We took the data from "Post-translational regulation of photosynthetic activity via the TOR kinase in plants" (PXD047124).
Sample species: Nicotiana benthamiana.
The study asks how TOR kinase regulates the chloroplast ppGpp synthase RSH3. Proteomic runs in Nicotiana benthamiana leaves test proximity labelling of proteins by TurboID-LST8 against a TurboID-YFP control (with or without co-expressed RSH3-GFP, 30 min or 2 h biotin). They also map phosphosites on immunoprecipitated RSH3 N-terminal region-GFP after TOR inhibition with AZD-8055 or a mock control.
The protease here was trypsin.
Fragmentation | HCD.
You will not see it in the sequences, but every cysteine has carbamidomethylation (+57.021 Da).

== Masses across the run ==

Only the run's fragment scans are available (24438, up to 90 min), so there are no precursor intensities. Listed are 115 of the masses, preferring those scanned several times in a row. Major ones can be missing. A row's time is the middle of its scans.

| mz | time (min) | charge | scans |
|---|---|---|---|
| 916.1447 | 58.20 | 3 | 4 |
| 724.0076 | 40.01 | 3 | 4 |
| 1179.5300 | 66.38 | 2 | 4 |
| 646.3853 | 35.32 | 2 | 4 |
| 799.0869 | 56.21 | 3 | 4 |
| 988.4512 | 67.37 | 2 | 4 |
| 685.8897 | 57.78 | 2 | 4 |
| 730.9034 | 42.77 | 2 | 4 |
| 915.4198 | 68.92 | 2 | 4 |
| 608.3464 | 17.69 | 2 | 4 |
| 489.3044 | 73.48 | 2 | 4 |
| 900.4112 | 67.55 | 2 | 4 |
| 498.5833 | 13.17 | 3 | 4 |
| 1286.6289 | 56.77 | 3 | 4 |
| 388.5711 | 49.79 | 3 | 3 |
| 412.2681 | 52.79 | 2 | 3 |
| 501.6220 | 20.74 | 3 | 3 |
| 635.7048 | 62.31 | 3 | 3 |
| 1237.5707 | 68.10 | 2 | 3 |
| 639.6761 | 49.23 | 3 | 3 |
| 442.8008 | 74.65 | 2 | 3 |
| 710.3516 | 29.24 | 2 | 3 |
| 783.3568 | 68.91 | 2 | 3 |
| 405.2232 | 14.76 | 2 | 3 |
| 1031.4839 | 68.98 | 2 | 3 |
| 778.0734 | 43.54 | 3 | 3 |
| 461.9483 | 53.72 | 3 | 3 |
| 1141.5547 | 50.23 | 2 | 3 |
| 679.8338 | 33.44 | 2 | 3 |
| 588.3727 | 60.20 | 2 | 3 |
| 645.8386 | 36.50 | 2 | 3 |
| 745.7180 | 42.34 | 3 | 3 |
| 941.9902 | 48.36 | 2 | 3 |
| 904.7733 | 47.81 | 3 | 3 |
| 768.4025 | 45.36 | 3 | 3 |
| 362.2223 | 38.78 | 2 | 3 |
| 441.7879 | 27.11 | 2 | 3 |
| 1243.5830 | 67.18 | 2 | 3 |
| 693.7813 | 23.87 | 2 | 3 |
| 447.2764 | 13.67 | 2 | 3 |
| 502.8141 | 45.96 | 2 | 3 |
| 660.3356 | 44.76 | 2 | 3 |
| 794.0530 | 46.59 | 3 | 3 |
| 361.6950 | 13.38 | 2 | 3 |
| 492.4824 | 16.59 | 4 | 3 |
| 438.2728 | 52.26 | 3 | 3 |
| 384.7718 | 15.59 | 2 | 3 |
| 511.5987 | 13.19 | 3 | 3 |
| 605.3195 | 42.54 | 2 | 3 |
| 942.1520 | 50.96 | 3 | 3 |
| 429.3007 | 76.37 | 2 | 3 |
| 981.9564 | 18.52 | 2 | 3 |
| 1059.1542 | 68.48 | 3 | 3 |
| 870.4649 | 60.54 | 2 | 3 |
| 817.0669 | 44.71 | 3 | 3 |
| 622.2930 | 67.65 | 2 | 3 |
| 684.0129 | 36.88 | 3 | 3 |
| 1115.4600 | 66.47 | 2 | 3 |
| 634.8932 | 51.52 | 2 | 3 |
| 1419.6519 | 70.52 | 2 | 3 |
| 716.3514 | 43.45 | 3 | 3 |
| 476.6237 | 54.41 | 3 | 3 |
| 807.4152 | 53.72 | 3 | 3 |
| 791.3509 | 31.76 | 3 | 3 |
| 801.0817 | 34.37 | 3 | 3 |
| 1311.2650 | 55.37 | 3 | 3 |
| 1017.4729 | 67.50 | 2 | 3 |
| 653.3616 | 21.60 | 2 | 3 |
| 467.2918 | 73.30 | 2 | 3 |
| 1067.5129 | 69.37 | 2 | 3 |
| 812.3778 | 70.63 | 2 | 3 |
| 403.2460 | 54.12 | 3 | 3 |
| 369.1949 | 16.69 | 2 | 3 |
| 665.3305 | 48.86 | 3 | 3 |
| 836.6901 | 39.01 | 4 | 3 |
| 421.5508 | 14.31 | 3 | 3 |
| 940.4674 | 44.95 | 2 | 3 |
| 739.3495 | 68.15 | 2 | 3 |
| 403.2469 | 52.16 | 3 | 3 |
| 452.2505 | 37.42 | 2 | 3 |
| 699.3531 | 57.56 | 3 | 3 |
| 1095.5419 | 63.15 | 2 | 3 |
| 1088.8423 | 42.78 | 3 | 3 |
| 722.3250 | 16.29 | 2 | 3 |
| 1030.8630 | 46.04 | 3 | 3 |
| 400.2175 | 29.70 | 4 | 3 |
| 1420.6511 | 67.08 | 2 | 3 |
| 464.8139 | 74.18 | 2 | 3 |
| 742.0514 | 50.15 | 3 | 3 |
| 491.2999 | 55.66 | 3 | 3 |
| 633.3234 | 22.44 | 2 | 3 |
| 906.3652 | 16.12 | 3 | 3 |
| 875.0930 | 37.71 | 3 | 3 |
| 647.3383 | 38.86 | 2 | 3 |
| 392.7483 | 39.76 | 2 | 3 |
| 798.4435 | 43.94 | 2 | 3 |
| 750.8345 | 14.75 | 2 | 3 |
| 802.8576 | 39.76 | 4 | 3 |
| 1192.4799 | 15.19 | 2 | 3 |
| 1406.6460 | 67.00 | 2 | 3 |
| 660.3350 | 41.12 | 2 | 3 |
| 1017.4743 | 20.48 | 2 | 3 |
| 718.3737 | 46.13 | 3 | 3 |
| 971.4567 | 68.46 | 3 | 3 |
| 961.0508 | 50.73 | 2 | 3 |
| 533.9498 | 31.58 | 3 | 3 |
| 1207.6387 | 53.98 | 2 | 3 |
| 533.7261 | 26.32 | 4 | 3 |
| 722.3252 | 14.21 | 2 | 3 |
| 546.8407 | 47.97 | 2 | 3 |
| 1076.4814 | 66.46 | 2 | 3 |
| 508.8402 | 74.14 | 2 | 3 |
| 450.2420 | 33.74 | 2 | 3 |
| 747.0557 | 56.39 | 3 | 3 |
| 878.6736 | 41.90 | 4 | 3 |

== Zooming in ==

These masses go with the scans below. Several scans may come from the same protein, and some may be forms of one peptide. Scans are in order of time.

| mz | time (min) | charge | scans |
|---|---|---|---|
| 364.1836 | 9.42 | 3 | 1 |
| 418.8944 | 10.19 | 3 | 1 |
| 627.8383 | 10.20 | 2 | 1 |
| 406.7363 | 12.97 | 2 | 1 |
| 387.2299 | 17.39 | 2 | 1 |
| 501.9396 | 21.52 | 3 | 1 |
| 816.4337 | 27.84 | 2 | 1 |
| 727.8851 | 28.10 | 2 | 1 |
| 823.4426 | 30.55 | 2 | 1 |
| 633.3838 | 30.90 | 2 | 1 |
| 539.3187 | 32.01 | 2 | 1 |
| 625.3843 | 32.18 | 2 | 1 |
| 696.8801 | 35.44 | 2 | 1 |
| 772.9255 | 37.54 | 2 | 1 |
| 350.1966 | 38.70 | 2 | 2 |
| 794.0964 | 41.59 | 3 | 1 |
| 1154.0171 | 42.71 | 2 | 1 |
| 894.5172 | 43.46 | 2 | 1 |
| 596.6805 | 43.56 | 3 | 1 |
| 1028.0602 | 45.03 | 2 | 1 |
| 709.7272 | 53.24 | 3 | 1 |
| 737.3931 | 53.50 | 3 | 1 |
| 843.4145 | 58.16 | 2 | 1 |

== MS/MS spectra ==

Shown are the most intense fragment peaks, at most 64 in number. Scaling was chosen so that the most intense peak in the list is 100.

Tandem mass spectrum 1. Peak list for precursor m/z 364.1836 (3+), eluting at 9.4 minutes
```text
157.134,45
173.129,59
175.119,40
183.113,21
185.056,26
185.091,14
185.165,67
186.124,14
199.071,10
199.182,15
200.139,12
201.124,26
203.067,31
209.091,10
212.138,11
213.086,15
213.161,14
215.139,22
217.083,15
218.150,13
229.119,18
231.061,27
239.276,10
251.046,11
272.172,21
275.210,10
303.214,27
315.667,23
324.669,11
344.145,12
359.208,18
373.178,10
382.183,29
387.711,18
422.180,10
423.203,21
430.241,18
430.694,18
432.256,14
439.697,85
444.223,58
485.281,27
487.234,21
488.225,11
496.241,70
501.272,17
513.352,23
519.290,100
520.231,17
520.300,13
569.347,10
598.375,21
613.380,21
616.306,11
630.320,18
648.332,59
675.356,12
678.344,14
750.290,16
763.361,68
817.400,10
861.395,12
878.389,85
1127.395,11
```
Rank 1: VLDDESERK (very high)
Protein: Peroxisome biogenesis protein 22 (LOC104219293, A0A1U7W0T7, Nicotiana sylvestris)
Fragment assignments: 303.214 is y2+ +RK; 432.256 is y3+ +E; 519.290 is y4+ +S; 648.332 is y5+ +E; 324.669 is y5++; 763.361 is y6+ +D; 382.183 is y6++; 878.389 is y7+ +D; 439.697 is y7++; 496.241 is y8++ +L; 213.161 is b2+ +VL; 501.272 is y4-H2O+; 630.320 is y5-H2O+; 315.667 is y5-H2O++; 373.178 is y6-H2O++; 430.694 is y7-H2O++; 487.234 is y8-H2O++; 185.165 is a2+; 199.071 is internal-ES-H2O; 201.124 is internal-LD-CO; 203.067 is internal-DD-CO; 217.083 is internal-ES; 229.119 is internal-LD; 231.061 is internal-DD; 344.145 is internal-LDD

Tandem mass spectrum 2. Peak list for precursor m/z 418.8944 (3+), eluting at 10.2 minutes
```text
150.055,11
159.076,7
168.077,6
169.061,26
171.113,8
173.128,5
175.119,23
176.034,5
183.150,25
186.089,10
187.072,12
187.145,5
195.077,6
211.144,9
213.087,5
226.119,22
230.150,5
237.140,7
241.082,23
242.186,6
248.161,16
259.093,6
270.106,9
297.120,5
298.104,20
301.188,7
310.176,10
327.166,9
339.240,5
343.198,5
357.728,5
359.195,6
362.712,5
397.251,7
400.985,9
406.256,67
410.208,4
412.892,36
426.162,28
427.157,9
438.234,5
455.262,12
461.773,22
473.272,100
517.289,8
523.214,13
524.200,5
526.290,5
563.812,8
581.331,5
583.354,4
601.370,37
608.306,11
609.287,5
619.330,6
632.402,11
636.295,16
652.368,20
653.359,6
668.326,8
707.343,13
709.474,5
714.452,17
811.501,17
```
Rank 1: QGEEPLKPQTK (very high)
Protein: Protein NOI4-like (LOC107803671, A0A1S4B268, Nicotiana tabacum)
Fragment assignments: 248.161 is y2+ +TK; 473.272 is y4+ +PQ; 237.140 is y4++; 601.370 is y5+ +K; 301.188 is y5++; 714.452 is y6+ +L; 357.728 is y6++; 811.501 is y7+ +P; 406.256 is y7++; 563.812 is y10++ +GEE; 186.089 is b2+ +QG; 230.150 is y2-H2O+; 359.195 is y3-NH3+; 455.262 is y4-H2O+; 583.354 is y5-H2O+; 397.251 is y7-H2O++; 461.773 is y8-H2O++; 526.290 is y9-H2O++; 168.077 is b2-H2O+; 169.061 is b2-NH3+; 297.120 is b3-H2O+; 298.104 is b3-NH3+; 426.162 is b4-H2O+; 523.214 is b5-H2O+; 524.200 is b5-NH3+; 636.295 is b6-H2O+; 412.892 is parent-H2O+++; 159.076 is internal-GE-CO; 183.150 is internal-PL-CO; 187.072 is internal-GE; 211.144 is internal-PL; 226.119 is internal-PQ; 241.082 is internal-EE-H2O; 242.186 is internal-LK; 259.093 is internal-EE; 327.166 is internal-PQT; 339.240 is internal-PLK

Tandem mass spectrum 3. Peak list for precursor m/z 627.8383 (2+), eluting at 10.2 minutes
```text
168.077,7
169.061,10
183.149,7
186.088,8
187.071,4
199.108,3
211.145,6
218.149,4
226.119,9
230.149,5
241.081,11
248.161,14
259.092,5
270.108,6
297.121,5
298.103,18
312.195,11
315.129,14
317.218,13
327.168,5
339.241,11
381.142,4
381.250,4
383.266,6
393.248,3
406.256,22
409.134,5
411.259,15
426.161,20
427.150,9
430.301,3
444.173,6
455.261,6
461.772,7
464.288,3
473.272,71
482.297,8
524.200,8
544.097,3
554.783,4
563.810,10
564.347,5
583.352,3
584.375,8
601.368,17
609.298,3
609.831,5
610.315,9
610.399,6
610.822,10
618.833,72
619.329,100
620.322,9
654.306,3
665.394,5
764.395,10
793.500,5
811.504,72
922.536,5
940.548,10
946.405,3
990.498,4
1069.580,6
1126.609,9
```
The same neutral mass as scan 2, in a different charge state and at about the same time. The peaks in common include that scan's b2+, y2+, y4+, y5+, y7+, y7++ and y10++.
Rank 1: QGEEPLKPQTK (very high)
Protein: Protein NOI4-like (LOC107803671, A0A1S4B268, Nicotiana tabacum)
Fragment assignments: 248.161 is y2+ +TK; 473.272 is y4+ +PQ; 601.368 is y5+ +K; 811.504 is y7+ +PL; 406.256 is y7++; 940.548 is y8+ +E; 1069.580 is y9+ +E; 1126.609 is y10+ +G; 563.810 is y10++; 186.088 is b2+ +QG; 315.129 is b3+ +E; 444.173 is b4+ +E; 654.306 is b6+ +PL; 554.783 is b10++; 230.149 is y2-H2O+; 455.261 is y4-H2O+; 583.352 is y5-H2O+; 793.500 is y7-H2O+; 922.536 is y8-H2O+; 461.772 is y8-H2O++; 168.077 is b2-H2O+; 169.061 is b2-NH3+; 297.121 is b3-H2O+; 298.103 is b3-NH3+; 426.161 is b4-H2O+; 427.150 is b4-NH3+; 524.200 is b5-NH3+; 764.395 is b7-H2O+; 990.498 is b9-NH3+; 618.833 is parent-H2O++; 619.329 is parent-NH3++; 183.149 is internal-PL-CO; 187.071 is internal-GE; 211.145 is internal-PL; 226.119 is internal-PQ; 241.081 is internal-EE-H2O; 259.092 is internal-EE; 327.168 is internal-PQT; 339.241 is internal-PLK; 564.347 is internal-PLKPQ

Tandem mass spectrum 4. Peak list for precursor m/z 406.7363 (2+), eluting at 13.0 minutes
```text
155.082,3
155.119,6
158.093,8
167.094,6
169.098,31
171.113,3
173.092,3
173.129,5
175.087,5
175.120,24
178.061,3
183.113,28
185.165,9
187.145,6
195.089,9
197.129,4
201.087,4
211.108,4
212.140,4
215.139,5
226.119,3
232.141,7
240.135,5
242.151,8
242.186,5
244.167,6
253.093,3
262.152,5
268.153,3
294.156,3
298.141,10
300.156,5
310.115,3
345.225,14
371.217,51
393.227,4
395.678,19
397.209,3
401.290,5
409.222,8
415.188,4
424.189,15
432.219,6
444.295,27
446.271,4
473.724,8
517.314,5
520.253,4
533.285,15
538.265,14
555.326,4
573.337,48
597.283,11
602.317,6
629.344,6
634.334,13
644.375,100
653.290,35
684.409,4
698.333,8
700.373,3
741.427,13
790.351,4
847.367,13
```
Rank 1: APAEVLGR (very high)
Protein: Probable LRR receptor-like serine/threonine-protein kinase At4g20940 isoform X1 (LOC104247322, A0A1U7YQU7, Nicotiana sylvestris)
Fragment assignments: 175.120 is y1+ +R; 232.141 is y2+ +G; 345.225 is y3+ +L; 444.295 is y4+ +V; 573.337 is y5+ +E; 644.375 is y6+ +A; 741.427 is y7+ +P; 371.217 is y7++; 169.098 is b2+ +AP; 240.135 is b3+ +A; 158.093 is y1-NH3+; 555.326 is y5-H2O+; 212.140 is a3+; 171.113 is internal-LG; 173.092 is internal-AE-CO; 201.087 is internal-AE; 298.141 is internal-PAE; 300.156 is internal-AEV; 397.209 is internal-PAEV

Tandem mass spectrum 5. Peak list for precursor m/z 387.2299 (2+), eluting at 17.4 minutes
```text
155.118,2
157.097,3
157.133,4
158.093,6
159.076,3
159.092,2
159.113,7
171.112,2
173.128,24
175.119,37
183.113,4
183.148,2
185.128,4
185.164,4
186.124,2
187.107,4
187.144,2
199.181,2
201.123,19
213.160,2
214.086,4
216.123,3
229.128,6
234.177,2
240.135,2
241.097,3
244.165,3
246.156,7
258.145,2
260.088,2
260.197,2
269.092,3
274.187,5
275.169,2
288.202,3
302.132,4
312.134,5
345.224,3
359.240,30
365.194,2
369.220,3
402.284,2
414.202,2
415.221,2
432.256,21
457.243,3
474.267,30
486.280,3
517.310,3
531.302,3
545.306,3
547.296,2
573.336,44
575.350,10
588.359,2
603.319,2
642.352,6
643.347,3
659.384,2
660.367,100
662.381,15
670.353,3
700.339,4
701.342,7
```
Rank 1: ISVDIAR (very high)
Protein: Probable LRR receptor-like serine/threonine-protein kinase At4g20940 isoform X1 (LOC104247322, A0A1U7YQU7, Nicotiana sylvestris)
Fragment assignments: 175.119 is y1+ +R; 246.156 is y2+ +A; 359.240 is y3+ +I; 474.267 is y4+ +D; 573.336 is y5+ +V; 660.367 is y6+ +S; 201.123 is b2+ +IS; 415.221 is b4+ +VD; 158.093 is y1-NH3+; 229.128 is y2-NH3+; 457.243 is y4-NH3+; 642.352 is y6-H2O+; 643.347 is y6-NH3+; 183.113 is b2-H2O+; 173.128 is a2+; 157.133 is internal-IA-CO; 159.113 is internal-SV-CO; 185.128 is internal-IA; 187.107 is internal-SV; 302.132 is internal-SVD

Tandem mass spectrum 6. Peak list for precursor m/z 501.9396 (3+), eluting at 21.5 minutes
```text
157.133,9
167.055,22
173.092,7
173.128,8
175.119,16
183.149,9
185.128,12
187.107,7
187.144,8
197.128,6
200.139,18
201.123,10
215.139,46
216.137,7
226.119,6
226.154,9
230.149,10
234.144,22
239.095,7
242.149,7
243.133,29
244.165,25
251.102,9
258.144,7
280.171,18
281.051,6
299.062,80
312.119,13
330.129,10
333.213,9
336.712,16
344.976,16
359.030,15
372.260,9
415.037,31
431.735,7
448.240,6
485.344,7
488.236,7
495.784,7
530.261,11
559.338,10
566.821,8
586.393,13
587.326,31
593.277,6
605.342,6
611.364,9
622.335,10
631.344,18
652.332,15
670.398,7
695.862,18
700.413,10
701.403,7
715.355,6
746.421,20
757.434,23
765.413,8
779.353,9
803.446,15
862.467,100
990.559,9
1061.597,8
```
Rank 1: IEEAAKPLGFDVSK (very high)
Protein: non-specific serine/threonine protein kinase (LOC104223278, A0A1U7VZ00, Nicotiana sylvestris)
Fragment assignments: 234.144 is y2+ +SK; 333.213 is y3+ +V; 448.240 is y4+ +D; 652.332 is y6+ +GF; 765.413 is y7+ +L; 862.467 is y8+ +P; 431.735 is y8++; 990.559 is y9+ +K; 495.784 is y9++; 1061.597 is y10+ +A; 566.821 is y11++ +A; 631.344 is y12++ +E; 695.862 is y13++ +E; 243.133 is b2+ +IE; 216.137 is y2-H2O+; 622.335 is y12-H2O++; 215.139 is a2+; 312.119 is internal-EEA-H2O; 330.129 is internal-EEA; 530.261 is internal-PLGFD
Further peaks fit a co-eluting peptide: YGRPLLGCTIKPK (3+), giving 244.165 is y2+; 372.260 is y3+; 485.344 is y4+; 586.393 is y5+; 587.326 is b5+; 700.413 is b6+; 746.421 is y6+; 757.434 is b7+; 803.446 is y7+

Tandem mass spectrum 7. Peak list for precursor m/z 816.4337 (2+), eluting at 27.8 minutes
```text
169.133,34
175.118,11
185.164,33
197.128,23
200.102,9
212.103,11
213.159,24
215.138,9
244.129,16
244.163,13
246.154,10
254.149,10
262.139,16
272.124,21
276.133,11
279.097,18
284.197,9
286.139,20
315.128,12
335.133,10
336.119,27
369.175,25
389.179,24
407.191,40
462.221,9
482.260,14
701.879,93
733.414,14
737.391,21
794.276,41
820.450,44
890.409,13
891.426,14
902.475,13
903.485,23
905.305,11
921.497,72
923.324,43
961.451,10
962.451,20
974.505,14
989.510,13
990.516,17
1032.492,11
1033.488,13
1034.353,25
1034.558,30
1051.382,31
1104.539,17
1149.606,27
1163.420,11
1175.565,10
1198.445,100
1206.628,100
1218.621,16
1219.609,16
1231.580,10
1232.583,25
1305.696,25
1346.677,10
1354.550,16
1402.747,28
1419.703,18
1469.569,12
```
Rank 1: GTAPVGDLTSSTSVLAR (very high)
Protein: Nematode resistance protein-like HSPRO2 (LOC104212621, A0A1U7UW23, Nicotiana sylvestris)
Fragment assignments: 175.118 is y1+ +R; 246.154 is y2+ +A; 733.414 is y7+; 820.450 is y8+ +S; 921.497 is y9+ +T; 1149.606 is y11+ +DL; 1206.628 is y12+ +G; 1305.696 is y13+ +V; 1402.747 is y14+ +P; 701.879 is y14++; 737.391 is y15++ +A; 903.485 is y9-H2O+; 212.103 is b3-H2O+; 254.149 is internal-PVG; 272.124 is internal-VGD; 284.197 is internal-VLA; 286.139 is internal-GDL; 369.175 is internal-PVGD; 482.260 is internal-PVGDL

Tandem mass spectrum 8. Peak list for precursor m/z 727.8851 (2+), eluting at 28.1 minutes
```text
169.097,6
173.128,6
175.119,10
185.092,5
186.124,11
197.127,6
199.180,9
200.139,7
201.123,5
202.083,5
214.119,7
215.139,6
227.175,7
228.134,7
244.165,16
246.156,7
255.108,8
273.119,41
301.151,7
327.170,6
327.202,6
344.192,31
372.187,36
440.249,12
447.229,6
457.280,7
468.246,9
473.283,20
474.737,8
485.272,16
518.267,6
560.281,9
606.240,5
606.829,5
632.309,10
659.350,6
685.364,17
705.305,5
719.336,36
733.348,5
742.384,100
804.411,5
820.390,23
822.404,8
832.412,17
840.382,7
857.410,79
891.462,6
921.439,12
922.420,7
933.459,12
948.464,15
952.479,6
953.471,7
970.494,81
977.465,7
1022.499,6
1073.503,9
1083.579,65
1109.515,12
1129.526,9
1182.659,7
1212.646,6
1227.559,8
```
Rank 1: ASNVLLDGPDLNAR (very high)
Protein: Probable LRR receptor-like serine/threonine-protein kinase At4g20940 isoform X1 (LOC104247322, A0A1U7YQU7, Nicotiana sylvestris)
Fragment assignments: 175.119 is y1+ +R; 246.156 is y2+ +A; 473.283 is y4+ +LN; 685.364 is y6+ +PD; 742.384 is y7+ +G; 857.410 is y8+ +D; 970.494 is y9+ +L; 1083.579 is y10+ +L; 1182.659 is y11+ +V; 273.119 is b3+ +ASN; 372.187 is b4+ +V; 485.272 is b5+ +L; 840.382 is y8-NH3+; 952.479 is y9-H2O+; 953.471 is y9-NH3+; 255.108 is b3-H2O+; 468.246 is b5-NH3+; 344.192 is a4+; 457.280 is a5+; 186.124 is internal-NV-CO; 199.180 is internal-LL-CO; 200.139 is internal-LN-CO; 202.083 is internal-SN; 214.119 is internal-NV; 227.175 is internal-LL; 228.134 is internal-LN; 301.151 is internal-SNV; 327.202 is internal-NVL

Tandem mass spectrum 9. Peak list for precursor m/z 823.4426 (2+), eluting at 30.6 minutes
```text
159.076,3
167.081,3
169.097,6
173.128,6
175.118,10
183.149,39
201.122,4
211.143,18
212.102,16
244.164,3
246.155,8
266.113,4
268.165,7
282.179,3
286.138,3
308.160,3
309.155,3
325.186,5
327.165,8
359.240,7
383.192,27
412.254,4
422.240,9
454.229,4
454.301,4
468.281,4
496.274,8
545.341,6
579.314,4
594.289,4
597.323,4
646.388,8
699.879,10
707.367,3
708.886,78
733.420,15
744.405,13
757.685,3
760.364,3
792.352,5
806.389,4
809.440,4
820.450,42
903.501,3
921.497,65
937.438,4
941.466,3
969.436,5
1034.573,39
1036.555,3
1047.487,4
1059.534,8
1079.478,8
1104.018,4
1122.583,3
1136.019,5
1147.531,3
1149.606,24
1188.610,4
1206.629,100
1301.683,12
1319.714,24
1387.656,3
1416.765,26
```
Rank 1: none found

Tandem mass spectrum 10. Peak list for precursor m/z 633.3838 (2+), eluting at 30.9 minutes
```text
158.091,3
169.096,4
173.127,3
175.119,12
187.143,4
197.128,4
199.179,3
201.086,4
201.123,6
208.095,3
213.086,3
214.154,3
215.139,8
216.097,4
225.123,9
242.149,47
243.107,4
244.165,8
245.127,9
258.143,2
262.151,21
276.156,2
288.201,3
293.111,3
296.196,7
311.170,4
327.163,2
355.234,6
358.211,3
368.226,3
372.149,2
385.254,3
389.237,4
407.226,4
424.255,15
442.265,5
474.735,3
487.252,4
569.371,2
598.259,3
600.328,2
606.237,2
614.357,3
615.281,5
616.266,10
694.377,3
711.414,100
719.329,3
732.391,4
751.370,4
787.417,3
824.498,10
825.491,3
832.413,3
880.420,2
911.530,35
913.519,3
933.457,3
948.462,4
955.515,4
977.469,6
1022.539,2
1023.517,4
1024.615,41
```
Rank 1: LQISIP(+15.99)AAAPIR (low)
Protein: Nematode resistance protein-like HSPRO2 (LOC104212621, A0A1U7UW23, Nicotiana sylvestris), if the peptide is right
Fragment assignments: 175.119 is y1+ +R; 288.201 is y2+ +I; 385.254 is y3+ +P; 711.414 is y7+; 824.498 is y8+ +I; 911.530 is y9+ +S; 1024.615 is y10+ +I; 242.149 is b2+ +LQ; 355.234 is b3+ +I; 442.265 is b4+ +S; 158.091 is y1-NH3+; 368.226 is y3-NH3+; 225.123 is b2-NH3+; 424.255 is b4-H2O+; 214.154 is a2+; 169.096 is internal-AP; 173.127 is internal-IS-CO; 201.123 is internal-IS; 311.170 is internal-AAAP; 327.163 is internal-P(+15.99)AAA

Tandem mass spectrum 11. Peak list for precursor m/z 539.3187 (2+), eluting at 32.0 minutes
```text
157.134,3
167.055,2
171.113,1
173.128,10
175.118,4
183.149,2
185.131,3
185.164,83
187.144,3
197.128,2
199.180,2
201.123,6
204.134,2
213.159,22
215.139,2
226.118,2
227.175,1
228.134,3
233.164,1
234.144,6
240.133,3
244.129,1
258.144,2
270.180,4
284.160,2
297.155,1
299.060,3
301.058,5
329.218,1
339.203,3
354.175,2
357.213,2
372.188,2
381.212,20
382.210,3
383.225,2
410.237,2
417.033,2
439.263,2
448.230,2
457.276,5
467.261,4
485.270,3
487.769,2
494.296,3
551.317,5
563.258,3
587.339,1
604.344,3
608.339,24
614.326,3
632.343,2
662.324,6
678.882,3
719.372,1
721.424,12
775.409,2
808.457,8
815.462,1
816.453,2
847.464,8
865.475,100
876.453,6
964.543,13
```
Rank 1: LVGSLGGIFSK (very high)
Protein: SNAP25 homologous protein SNAP33 (LOC104247503, A0A1U7YRJ0, Nicotiana sylvestris)
Fragment assignments: 234.144 is y2+ +SK; 381.212 is y3+ +F; 494.296 is y4+ +I; 551.317 is y5+ +G; 608.339 is y6+ +G; 721.424 is y7+ +L; 808.457 is y8+ +S; 865.475 is y9+ +G; 964.543 is y10+ +V; 213.159 is b2+ +LV; 270.180 is b3+ +G; 357.213 is b4+ +S; 847.464 is y9-H2O+; 339.203 is b4-H2O+; 185.164 is a2+; 329.218 is a4+; 171.113 is internal-LG; 173.128 is internal-SL-CO; 201.123 is internal-SL; 226.118 is internal-VGS-H2O; 228.134 is internal-LGG; 240.133 is internal-GSL-H2O; 244.129 is internal-VGS; 258.144 is internal-GSL

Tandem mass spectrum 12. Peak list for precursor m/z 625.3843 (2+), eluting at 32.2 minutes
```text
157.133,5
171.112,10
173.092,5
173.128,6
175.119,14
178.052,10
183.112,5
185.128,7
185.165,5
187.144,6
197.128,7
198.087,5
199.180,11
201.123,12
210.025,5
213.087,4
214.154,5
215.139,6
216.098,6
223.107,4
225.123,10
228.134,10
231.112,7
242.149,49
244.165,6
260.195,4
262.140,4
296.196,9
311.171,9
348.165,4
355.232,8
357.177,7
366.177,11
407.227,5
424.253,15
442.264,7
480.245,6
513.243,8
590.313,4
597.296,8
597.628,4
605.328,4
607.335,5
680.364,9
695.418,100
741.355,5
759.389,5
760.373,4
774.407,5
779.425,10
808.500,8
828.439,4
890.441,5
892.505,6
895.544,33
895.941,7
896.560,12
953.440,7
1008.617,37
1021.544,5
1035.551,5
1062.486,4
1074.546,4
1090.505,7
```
Rank 1: LQISIPAAAPIR (high)
Protein: Nematode resistance protein-like HSPRO2 (LOC104212621, A0A1U7UW23, Nicotiana sylvestris)
Fragment assignments: 175.119 is y1+ +R; 695.418 is y7+; 808.500 is y8+ +I; 1008.617 is y10+ +IS; 242.149 is b2+ +LQ; 355.232 is b3+ +I; 442.264 is b4+ +S; 225.123 is b2-NH3+; 424.253 is b4-H2O+; 214.154 is a2+; 173.128 is internal-IS-CO; 183.112 is internal-IS-H2O; 201.123 is internal-IS; 311.171 is internal-PAAA

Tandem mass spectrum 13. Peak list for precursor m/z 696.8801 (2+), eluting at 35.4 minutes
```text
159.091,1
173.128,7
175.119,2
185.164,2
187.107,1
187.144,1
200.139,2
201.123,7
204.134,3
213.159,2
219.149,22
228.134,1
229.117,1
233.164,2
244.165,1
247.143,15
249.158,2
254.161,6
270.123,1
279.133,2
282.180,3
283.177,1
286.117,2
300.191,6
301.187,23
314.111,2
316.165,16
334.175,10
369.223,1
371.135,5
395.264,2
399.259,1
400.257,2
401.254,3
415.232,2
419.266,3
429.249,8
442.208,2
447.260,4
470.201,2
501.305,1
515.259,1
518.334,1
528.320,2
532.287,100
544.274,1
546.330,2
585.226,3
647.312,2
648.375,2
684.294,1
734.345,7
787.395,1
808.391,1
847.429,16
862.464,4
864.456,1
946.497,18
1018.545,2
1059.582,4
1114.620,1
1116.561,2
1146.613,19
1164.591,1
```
Rank 1: FVSIVLSDPRPY (very high)
Protein: Nematode resistance protein-like HSPRO2 (LOC104212621, A0A1U7UW23, Nicotiana sylvestris)
Fragment assignments: 279.133 is y2+ +PY; 532.287 is y4+ +PR; 647.312 is y5+ +D; 734.345 is y6+ +S; 847.429 is y7+ +L; 946.497 is y8+ +V; 1059.582 is y9+ +I; 1146.613 is y10+ +S; 247.143 is b2+ +FV; 334.175 is b3+ +S; 447.260 is b4+ +I; 546.330 is b5+ +V; 1114.620 is b10+; 515.259 is y4-NH3+; 316.165 is b3-H2O+; 429.249 is b4-H2O+; 528.320 is b5-H2O+; 219.149 is a2+; 419.266 is a4+; 518.334 is a5+; 173.128 is internal-SI-CO; 185.164 is internal-IV-CO; 187.107 is internal-VS; 201.123 is internal-SI; 213.159 is internal-IV; 254.161 is internal-PR; 282.180 is internal-VSI-H2O; 300.191 is internal-VSI; 399.259 is internal-VSIV

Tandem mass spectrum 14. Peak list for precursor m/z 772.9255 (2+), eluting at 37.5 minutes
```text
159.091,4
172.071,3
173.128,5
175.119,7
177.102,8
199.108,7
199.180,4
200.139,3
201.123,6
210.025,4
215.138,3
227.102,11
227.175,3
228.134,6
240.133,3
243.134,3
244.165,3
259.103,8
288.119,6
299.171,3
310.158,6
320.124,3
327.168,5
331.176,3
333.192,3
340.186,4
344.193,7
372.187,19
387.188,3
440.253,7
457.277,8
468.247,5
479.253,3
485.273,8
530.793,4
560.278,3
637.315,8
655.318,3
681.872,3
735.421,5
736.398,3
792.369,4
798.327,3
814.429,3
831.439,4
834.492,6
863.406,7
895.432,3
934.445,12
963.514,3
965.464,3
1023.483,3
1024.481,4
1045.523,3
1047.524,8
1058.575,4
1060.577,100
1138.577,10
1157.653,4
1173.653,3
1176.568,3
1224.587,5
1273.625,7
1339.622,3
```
Rank 1: LSGNIPEVTAQFLR (very high)
Protein: Probable LRR receptor-like serine/threonine-protein kinase At4g20940 isoform X1 (LOC104247322, A0A1U7YQU7, Nicotiana sylvestris)
Fragment assignments: 175.119 is y1+ +R; 735.421 is y6+; 834.492 is y7+ +V; 963.514 is y8+ +E; 1060.577 is y9+ +P; 530.793 is y9++; 1173.653 is y10+ +I; 201.123 is b2+ +LS; 372.187 is b4+ +GN; 485.273 is b5+ +I; 240.133 is b3-H2O+; 468.247 is b5-NH3+; 173.128 is a2+; 344.193 is a4+; 457.277 is a5+; 172.071 is internal-GN; 199.108 is internal-PE-CO; 200.139 is internal-NI-CO; 227.102 is internal-PE; 228.134 is internal-NI; 259.103 is internal-SGN; 340.186 is internal-IPE
Further peaks fit a co-eluting peptide: WSPELAAACEVWK (2+), giving 333.192 is y2+; 792.369 is y6+; 863.406 is y7+; 934.445 is y8+; 1047.524 is y9+; 1176.568 is y10+; 1273.625 is y11+

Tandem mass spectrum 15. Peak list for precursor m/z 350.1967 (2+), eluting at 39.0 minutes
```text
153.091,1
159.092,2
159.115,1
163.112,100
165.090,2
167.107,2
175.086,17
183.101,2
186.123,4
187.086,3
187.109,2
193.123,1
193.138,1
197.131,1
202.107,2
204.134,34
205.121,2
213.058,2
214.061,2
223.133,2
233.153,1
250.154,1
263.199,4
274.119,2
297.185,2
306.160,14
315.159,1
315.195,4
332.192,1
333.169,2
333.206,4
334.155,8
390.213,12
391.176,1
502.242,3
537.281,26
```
Rank 1: none found

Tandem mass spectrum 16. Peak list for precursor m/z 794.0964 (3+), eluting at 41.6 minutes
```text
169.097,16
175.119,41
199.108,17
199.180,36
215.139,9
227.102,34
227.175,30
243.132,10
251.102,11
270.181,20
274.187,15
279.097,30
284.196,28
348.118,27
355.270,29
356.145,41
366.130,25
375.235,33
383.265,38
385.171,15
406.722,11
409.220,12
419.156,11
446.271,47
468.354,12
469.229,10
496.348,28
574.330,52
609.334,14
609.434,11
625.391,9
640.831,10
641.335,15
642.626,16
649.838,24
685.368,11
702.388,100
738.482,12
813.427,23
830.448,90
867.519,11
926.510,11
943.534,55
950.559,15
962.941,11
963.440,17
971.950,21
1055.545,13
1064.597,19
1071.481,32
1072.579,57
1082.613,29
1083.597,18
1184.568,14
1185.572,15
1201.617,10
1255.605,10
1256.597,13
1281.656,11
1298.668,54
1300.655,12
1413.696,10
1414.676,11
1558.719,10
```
Rank 1: LLGVILEETNPEELQQQATVR (very high)
Protein: Peroxisome biogenesis protein 22 (LOC104219293, A0A1U7W0T7, Nicotiana sylvestris)
Fragment assignments: 175.119 is y1+ +R; 274.187 is y2+ +V; 375.235 is y3+ +T; 446.271 is y4+ +A; 574.330 is y5+ +Q; 702.388 is y6+ +Q; 830.448 is y7+ +Q; 943.534 is y8+ +L; 1072.579 is y9+ +E; 1201.617 is y10+ +E; 1298.668 is y11+ +P; 649.838 is y11++; 227.175 is b2+ +LL; 284.196 is b3+ +G; 383.265 is b4+ +V; 496.348 is b5+ +I; 609.434 is b6+ +L; 738.482 is b7+ +E; 867.519 is b8+ +E; 1082.613 is b10+ +TN; 685.368 is y6-NH3+; 813.427 is y7-NH3+; 406.722 is y7-H2O++; 926.510 is y8-NH3+; 1055.545 is y9-NH3+; 640.831 is y11-H2O++; 950.559 is b9-H2O+; 1064.597 is b10-H2O+; 199.180 is a2+; 355.270 is a4+; 468.354 is a5+; 199.108 is internal-PE-CO; 215.139 is internal-LE-CO; 227.102 is internal-PE; 243.132 is internal-LE; 270.181 is internal-LGV; 356.145 is internal-PEE; 469.229 is internal-PEEL; 641.335 is y11-H2O++ M+1

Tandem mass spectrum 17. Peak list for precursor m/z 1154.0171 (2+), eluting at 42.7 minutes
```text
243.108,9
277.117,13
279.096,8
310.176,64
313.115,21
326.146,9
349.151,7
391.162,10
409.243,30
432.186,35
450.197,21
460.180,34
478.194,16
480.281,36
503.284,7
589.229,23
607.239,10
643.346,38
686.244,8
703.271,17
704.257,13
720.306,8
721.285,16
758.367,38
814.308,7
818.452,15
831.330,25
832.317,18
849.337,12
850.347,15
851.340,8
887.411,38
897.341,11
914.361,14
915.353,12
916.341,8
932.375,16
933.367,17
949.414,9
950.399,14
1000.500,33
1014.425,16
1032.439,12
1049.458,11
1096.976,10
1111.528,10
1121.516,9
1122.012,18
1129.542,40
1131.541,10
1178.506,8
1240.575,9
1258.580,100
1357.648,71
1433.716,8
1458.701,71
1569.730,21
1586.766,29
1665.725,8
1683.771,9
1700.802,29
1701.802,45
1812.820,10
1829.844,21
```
Rank 1: ESGGFENQTVEELEDYAVYK (very high)
Protein: SNAP25 homologous protein SNAP33 (LOC104247503, A0A1U7YRJ0, Nicotiana sylvestris)
Fragment assignments: 310.176 is y2+ +YK; 409.243 is y3+ +V; 480.281 is y4+ +A; 643.346 is y5+ +Y; 758.367 is y6+ +D; 887.411 is y7+ +E; 1000.500 is y8+ +L; 1129.542 is y9+ +E; 1258.580 is y10+ +E; 1357.648 is y11+ +V; 1458.701 is y12+ +T; 1586.766 is y13+ +Q; 1700.802 is y14+ +N; 1829.844 is y15+ +E; 478.194 is b5+; 607.239 is b6+ +E; 721.285 is b7+ +N; 849.337 is b8+ +Q; 950.399 is b9+ +T; 1049.458 is b10+ +V; 1178.506 is b11+ +E; 1111.528 is y9-H2O+; 1240.575 is y10-H2O+; 1569.730 is y13-NH3+; 1683.771 is y14-NH3+; 1812.820 is y15-NH3+; 313.115 is b4-H2O+; 460.180 is b5-H2O+; 589.229 is b6-H2O+; 703.271 is b7-H2O+; 704.257 is b7-NH3+; 831.330 is b8-H2O+; 832.317 is b8-NH3+; 932.375 is b9-H2O+; 933.367 is b9-NH3+; 1032.439 is b10-NH3+; 450.197 is a5+; 243.108 is internal-NQ; 277.117 is internal-FE; 279.096 is internal-DY; 349.151 is internal-SGGF; 391.162 is internal-FEN; 1701.802 is y14+ M+1

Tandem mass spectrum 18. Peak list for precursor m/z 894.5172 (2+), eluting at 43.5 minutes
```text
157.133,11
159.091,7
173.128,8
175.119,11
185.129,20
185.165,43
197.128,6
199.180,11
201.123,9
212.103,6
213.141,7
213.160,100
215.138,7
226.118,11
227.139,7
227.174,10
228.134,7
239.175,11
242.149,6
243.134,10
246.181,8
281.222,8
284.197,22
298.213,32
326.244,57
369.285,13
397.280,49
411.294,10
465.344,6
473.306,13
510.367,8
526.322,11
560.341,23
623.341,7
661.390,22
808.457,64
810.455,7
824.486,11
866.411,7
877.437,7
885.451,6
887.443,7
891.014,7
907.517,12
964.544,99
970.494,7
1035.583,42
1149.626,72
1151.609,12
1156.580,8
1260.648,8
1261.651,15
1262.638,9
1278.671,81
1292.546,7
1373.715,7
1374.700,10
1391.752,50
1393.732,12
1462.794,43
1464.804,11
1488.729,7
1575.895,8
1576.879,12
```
Rank 1: VLLALENAGVFTSGGLVK (very high)
Protein: Peroxisome biogenesis protein 22 (LOC104219293, A0A1U7W0T7, Nicotiana sylvestris)
Fragment assignments: 246.181 is y2+ +VK; 473.306 is y5+ +GGL; 560.341 is y6+ +S; 661.390 is y7+ +T; 808.457 is y8+ +F; 907.517 is y9+ +V; 964.544 is y10+ +G; 1035.583 is y11+ +A; 1149.626 is y12+ +N; 1278.671 is y13+ +E; 1391.752 is y14+ +L; 1462.794 is y15+ +A; 213.160 is b2+ +VL; 326.244 is b3+ +L; 397.280 is b4+ +A; 510.367 is b5+ +L; 824.486 is b8+ +ENA; 1260.648 is y13-H2O+; 1261.651 is y13-NH3+; 185.165 is a2+; 369.285 is a4+; 157.133 is internal-LA-CO; 185.129 is internal-LA; 199.180 is internal-LL-CO; 215.138 is internal-LE-CO; 227.174 is internal-LL; 228.134 is internal-AGV; 243.134 is internal-LE; 298.213 is internal-LLA; 411.294 is internal-LLAL

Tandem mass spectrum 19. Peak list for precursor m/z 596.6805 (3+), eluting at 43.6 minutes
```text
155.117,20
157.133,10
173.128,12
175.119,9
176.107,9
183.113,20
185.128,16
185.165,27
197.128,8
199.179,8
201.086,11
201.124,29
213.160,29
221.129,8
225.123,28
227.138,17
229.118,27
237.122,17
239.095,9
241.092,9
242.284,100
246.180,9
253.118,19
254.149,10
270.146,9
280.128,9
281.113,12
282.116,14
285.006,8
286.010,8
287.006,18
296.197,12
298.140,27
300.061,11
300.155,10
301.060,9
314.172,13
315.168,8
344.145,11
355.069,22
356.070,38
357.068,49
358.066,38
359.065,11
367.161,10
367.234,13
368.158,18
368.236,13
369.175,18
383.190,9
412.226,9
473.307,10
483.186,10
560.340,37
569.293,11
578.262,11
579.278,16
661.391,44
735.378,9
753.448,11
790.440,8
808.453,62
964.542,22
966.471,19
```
Same neutral mass as scan 18, in a different charge state and at about the same time. The peaks in common include scan 18's b2+, y2+, y5+, y6+, y7+, y8+ and y10+.
Rank 1: VLLALENAGVFTSGGLVK (high)
Protein: Peroxisome biogenesis protein 22 (LOC104219293, A0A1U7W0T7, Nicotiana sylvestris)
Fragment assignments: 246.180 is y2+ +VK; 473.307 is y5+ +GGL; 560.340 is y6+ +S; 661.391 is y7+ +T; 808.453 is y8+ +F; 964.542 is y10+ +GV; 213.160 is b2+ +VL; 753.448 is b7+; 790.440 is y8-H2O+; 185.165 is a2+; 314.172 is internal-ALE; 315.168 is internal-SGGL

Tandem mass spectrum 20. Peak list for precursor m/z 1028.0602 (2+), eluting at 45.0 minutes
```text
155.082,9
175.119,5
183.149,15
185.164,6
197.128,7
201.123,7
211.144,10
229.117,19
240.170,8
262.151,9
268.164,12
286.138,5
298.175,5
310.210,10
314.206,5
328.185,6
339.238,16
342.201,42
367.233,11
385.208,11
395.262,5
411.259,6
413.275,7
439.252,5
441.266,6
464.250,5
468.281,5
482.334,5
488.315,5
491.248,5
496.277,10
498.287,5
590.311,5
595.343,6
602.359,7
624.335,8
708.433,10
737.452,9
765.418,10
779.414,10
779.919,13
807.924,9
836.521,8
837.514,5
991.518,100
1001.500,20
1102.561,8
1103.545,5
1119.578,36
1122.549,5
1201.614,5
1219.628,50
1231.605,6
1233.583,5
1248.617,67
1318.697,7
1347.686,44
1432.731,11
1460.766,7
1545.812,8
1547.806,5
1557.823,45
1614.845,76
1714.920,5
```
Rank 1: LDLVGPIVEQPEYNLLSR (very high)
Protein: Probable voltage-gated potassium channel subunit beta (LOC104244223, A0A1U7Y7I4, Nicotiana sylvestris)
Fragment assignments: 175.119 is y1+ +R; 262.151 is y2+ +S; 488.315 is y4+ +LL; 602.359 is y5+ +N; 765.418 is y6+ +Y; 991.518 is y8+ +PE; 1119.578 is y9+ +Q; 1248.617 is y10+ +E; 1347.686 is y11+ +V; 1460.766 is y12+ +I; 1557.823 is y13+ +P; 779.414 is y13++; 1614.845 is y14+ +G; 807.924 is y14++; 229.117 is b2+ +LD; 342.201 is b3+ +L; 441.266 is b4+ +V; 498.287 is b5+ +G; 595.343 is b6+ +P; 708.433 is b7+ +I; 201.123 is a2+; 314.206 is a3+; 413.275 is a4+; 155.082 is internal-GP; 183.149 is internal-PI-CO; 211.144 is internal-PI; 268.164 is internal-GPI; 310.210 is internal-PIV; 328.185 is internal-DLV; 367.233 is internal-LVGP; 385.208 is internal-DLVG; 439.252 is internal-PIVE; 779.919 is y13++ M+1

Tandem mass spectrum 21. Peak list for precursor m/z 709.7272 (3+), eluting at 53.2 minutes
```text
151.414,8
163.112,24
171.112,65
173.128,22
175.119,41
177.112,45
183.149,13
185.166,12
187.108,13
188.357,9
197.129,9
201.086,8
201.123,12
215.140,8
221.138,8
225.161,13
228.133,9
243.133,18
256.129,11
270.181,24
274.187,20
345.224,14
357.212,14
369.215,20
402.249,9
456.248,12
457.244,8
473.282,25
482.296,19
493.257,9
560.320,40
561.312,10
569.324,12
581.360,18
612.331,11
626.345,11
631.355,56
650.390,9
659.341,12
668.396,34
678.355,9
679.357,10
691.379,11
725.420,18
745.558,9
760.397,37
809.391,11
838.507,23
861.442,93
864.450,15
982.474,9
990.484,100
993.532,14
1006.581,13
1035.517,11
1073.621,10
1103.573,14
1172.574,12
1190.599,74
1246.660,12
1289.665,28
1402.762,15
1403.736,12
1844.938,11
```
Rank 1: AVVSPSAILVSIETEASQAVR (very high)
Protein: Red chlorophyll catabolite reductase, chloroplastic (LOC104239946, A0A1U7Y2K2, Nicotiana sylvestris)
Fragment assignments: 175.119 is y1+ +R; 274.187 is y2+ +V; 345.224 is y3+ +A; 473.282 is y4+ +Q; 560.320 is y5+ +S; 631.355 is y6+ +A; 760.397 is y7+ +E; 861.442 is y8+ +T; 990.484 is y9+ +E; 1103.573 is y10+ +I; 1190.599 is y11+ +S; 1289.665 is y12+ +V; 1402.762 is y13+ +L; 171.112 is b2+ +AV; 270.181 is b3+ +V; 357.212 is b4+ +S; 612.331 is b7+ +PSA; 725.420 is b8+ +I; 838.507 is b9+ +L; 456.248 is y4-NH3+; 1172.574 is y11-H2O+; 1006.581 is b11-H2O+; 173.128 is internal-SI-CO; 187.108 is internal-VS; 201.086 is internal-EA; 201.123 is internal-SI; 215.140 is internal-IE-CO; 243.133 is internal-IE; 256.129 is internal-PSA; 369.215 is internal-PSAI; 482.296 is internal-PSAIL

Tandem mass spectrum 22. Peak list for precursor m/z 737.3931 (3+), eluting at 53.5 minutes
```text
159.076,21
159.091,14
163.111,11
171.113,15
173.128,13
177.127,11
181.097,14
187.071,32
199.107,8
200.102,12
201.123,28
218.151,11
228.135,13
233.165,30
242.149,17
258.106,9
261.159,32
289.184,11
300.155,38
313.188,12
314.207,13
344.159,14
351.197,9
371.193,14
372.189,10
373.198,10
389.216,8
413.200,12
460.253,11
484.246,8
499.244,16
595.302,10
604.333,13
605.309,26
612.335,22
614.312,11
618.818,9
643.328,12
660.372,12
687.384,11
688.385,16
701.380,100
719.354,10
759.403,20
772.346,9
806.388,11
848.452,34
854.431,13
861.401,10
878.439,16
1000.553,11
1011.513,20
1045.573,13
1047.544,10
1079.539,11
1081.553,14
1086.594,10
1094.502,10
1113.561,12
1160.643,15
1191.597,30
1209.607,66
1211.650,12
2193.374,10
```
Rank 1: DALAQIFLEPTYFPSLDAAK (high)
Protein: Nematode resistance protein-like HSPRO2 (LOC104212621, A0A1U7UW23, Nicotiana sylvestris)
Fragment assignments: 218.151 is y2+ +AK; 289.184 is y3+ +A; 604.333 is y6+ +SLD; 701.380 is y7+ +P; 351.197 is y7++; 848.452 is y8+ +F; 1011.513 is y9+ +Y; 1209.607 is y11+ +PT; 605.309 is y11++; 187.071 is b2+ +DA; 300.155 is b3+ +L; 371.193 is b4+ +A; 499.244 is b5+ +Q; 612.335 is b6+ +I; 759.403 is b7+ +F; 201.123 is y2-NH3+; 1191.597 is y11-H2O+; 595.302 is b6-NH3+; 1081.553 is b10-NH3+; 159.076 is a2+; 171.113 is internal-PT-CO; 181.097 is internal-PT-H2O; 199.107 is internal-PT; 200.102 is internal-AQ; 233.165 is internal-IF-CO; 242.149 is internal-QI; 258.106 is internal-DAA; 261.159 is internal-IF; 313.188 is internal-LAQ; 389.216 is internal-QIF; 413.200 is internal-PSLD; 460.253 is internal-AQIF

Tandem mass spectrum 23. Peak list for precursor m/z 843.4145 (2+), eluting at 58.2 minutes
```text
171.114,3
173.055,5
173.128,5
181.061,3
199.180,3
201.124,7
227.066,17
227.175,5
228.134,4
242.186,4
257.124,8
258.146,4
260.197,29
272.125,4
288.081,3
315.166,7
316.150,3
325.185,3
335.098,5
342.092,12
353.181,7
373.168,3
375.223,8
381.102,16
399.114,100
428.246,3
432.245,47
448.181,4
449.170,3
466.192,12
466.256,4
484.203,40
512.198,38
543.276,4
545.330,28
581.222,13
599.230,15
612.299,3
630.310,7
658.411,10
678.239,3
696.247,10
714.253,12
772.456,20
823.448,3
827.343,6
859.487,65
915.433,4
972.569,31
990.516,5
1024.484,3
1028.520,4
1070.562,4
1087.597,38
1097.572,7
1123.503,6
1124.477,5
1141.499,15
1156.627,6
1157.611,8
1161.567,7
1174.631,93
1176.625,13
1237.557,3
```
Rank 1: (-17.03)-QDDGLSDLSNLLGDLK (very high)
Protein: SNAP25 homologous protein SNAP33 (LOC104247503, A0A1U7YRJ0, Nicotiana sylvestris)
Fragment assignments: 260.197 is y2+ +LK; 375.223 is y3+ +D; 432.245 is y4+ +G; 545.330 is y5+ +L; 658.411 is y6+ +L; 772.456 is y7+ +N; 859.487 is y8+ +S; 972.569 is y9+ +L; 1087.597 is y10+ +D; 1174.631 is y11+ +S; 227.066 is b2+ +(-17.03)-QD; 342.092 is b3+ +D; 399.114 is b4+ +G; 512.198 is b5+ +L; 599.230 is b6+ +S; 714.253 is b7+ +D; 827.343 is b8+ +L; 1141.499 is b11+ +SNL; 242.186 is y2-H2O+; 1070.562 is y10-NH3+; 1156.627 is y11-H2O+; 1157.611 is y11-NH3+; 381.102 is b4-H2O+; 581.222 is b6-H2O+; 696.247 is b7-H2O+; 1124.477 is b11-NH3+; 1237.557 is b12-NH3+; 484.203 is a5+; 171.114 is internal-GL; 173.055 is internal-DG; 173.128 is internal-LS-CO; 199.180 is internal-LL-CO; 201.124 is internal-LS; 227.175 is internal-LL; 228.134 is internal-NL; 258.146 is internal-GLS; 288.081 is internal-DDG; 315.166 is internal-LSN; 316.150 is internal-LSD

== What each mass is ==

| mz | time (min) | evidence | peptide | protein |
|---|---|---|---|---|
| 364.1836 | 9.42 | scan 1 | VLDDESERK | Peroxisome biogenesis protein 22 (A0A1U7W0T7) |
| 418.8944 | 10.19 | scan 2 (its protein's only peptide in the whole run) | QGEEPLKPQTK | Protein NOI4-like (A0A1S4B268) (rests on one peptide) |
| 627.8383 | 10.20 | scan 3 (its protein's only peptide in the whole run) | QGEEPLKPQTK | Protein NOI4-like (A0A1S4B268) (rests on one peptide) |
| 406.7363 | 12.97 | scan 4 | APAEVLGR | Probable LRR receptor-like serine/threonine-protein kinase At4g20940 isoform X1 (A0A1U7YQU7) |
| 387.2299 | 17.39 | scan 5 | ISVDIAR | Probable LRR receptor-like serine/threonine-protein kinase At4g20940 isoform X1 (A0A1U7YQU7) |
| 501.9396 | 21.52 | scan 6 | IEEAAKPLGFDVSK | non-specific serine/threonine protein kinase (A0A1U7VZ00) |
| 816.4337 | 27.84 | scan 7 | GTAPVGDLTSSTSVLAR | Nematode resistance protein-like HSPRO2 (A0A1U7UW23) |
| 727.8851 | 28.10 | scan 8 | ASNVLLDGPDLNAR | Probable LRR receptor-like serine/threonine-protein kinase At4g20940 isoform X1 (A0A1U7YQU7) |
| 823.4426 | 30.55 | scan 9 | unknown | - |
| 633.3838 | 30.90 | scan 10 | LQISIP(+15.99)AAAPIR (only a guess) | Nematode resistance protein-like HSPRO2 (A0A1U7UW23), if the peptide is right |
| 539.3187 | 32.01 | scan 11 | LVGSLGGIFSK | SNAP25 homologous protein SNAP33 (A0A1U7YRJ0) |
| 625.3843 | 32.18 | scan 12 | LQISIPAAAPIR | Nematode resistance protein-like HSPRO2 (A0A1U7UW23) |
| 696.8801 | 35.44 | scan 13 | FVSIVLSDPRPY | Nematode resistance protein-like HSPRO2 (A0A1U7UW23) |
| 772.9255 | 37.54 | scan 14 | LSGNIPEVTAQFLR | Probable LRR receptor-like serine/threonine-protein kinase At4g20940 isoform X1 (A0A1U7YQU7) |
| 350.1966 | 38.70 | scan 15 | unknown | - |
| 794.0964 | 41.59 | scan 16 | LLGVILEETNPEELQQQATVR | Peroxisome biogenesis protein 22 (A0A1U7W0T7) |
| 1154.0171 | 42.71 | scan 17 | ESGGFENQTVEELEDYAVYK | SNAP25 homologous protein SNAP33 (A0A1U7YRJ0) |
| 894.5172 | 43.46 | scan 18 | VLLALENAGVFTSGGLVK | Peroxisome biogenesis protein 22 (A0A1U7W0T7) |
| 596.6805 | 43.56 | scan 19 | VLLALENAGVFTSGGLVK | Peroxisome biogenesis protein 22 (A0A1U7W0T7) |
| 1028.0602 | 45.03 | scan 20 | LDLVGPIVEQPEYNLLSR | Probable voltage-gated potassium channel subunit beta (A0A1U7Y7I4) |
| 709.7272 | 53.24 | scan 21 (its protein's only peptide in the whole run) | AVVSPSAILVSIETEASQAVR | Red chlorophyll catabolite reductase, chloroplastic (A0A1U7Y2K2) (rests on one peptide) |
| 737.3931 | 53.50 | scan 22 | DALAQIFLEPTYFPSLDAAK | Nematode resistance protein-like HSPRO2 (A0A1U7UW23) |
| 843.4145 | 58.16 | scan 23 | (-17.03)-QDDGLSDLSNLLGDLK | SNAP25 homologous protein SNAP33 (A0A1U7YRJ0) |

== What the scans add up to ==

- Scans 1, 16, 18 and 19: 3 peptides of Peroxisome biogenesis protein 22 (LOC104219293, A0A1U7W0T7, Nicotiana sylvestris). These scans cover residues 129-149 and 171-197 of its 267 residues.
- Scans 4, 5, 8 and 14: 4 peptides of Probable LRR receptor-like serine/threonine-protein kinase At4g20940 isoform X1 (LOC104247322, A0A1U7YQU7, Nicotiana sylvestris). These scans cover residues 419-432, 780-787, 885-891 and 909-922 of its 1061 residues.
- Scans 7, 12, 13 and 22: 4 peptides of Nematode resistance protein-like HSPRO2 (LOC104212621, A0A1U7UW23, Nicotiana sylvestris). These scans cover residues 26-37, 92-103, 139-155 and 437-456 of its 478 residues. Scan 10 may belong here too.
- Scans 11, 17 and 23: 3 peptides of SNAP25 homologous protein SNAP33 (LOC104247503, A0A1U7YRJ0, Nicotiana sylvestris). These scans cover residues 92-111, 167-177 and 244-259 of its 303 residues.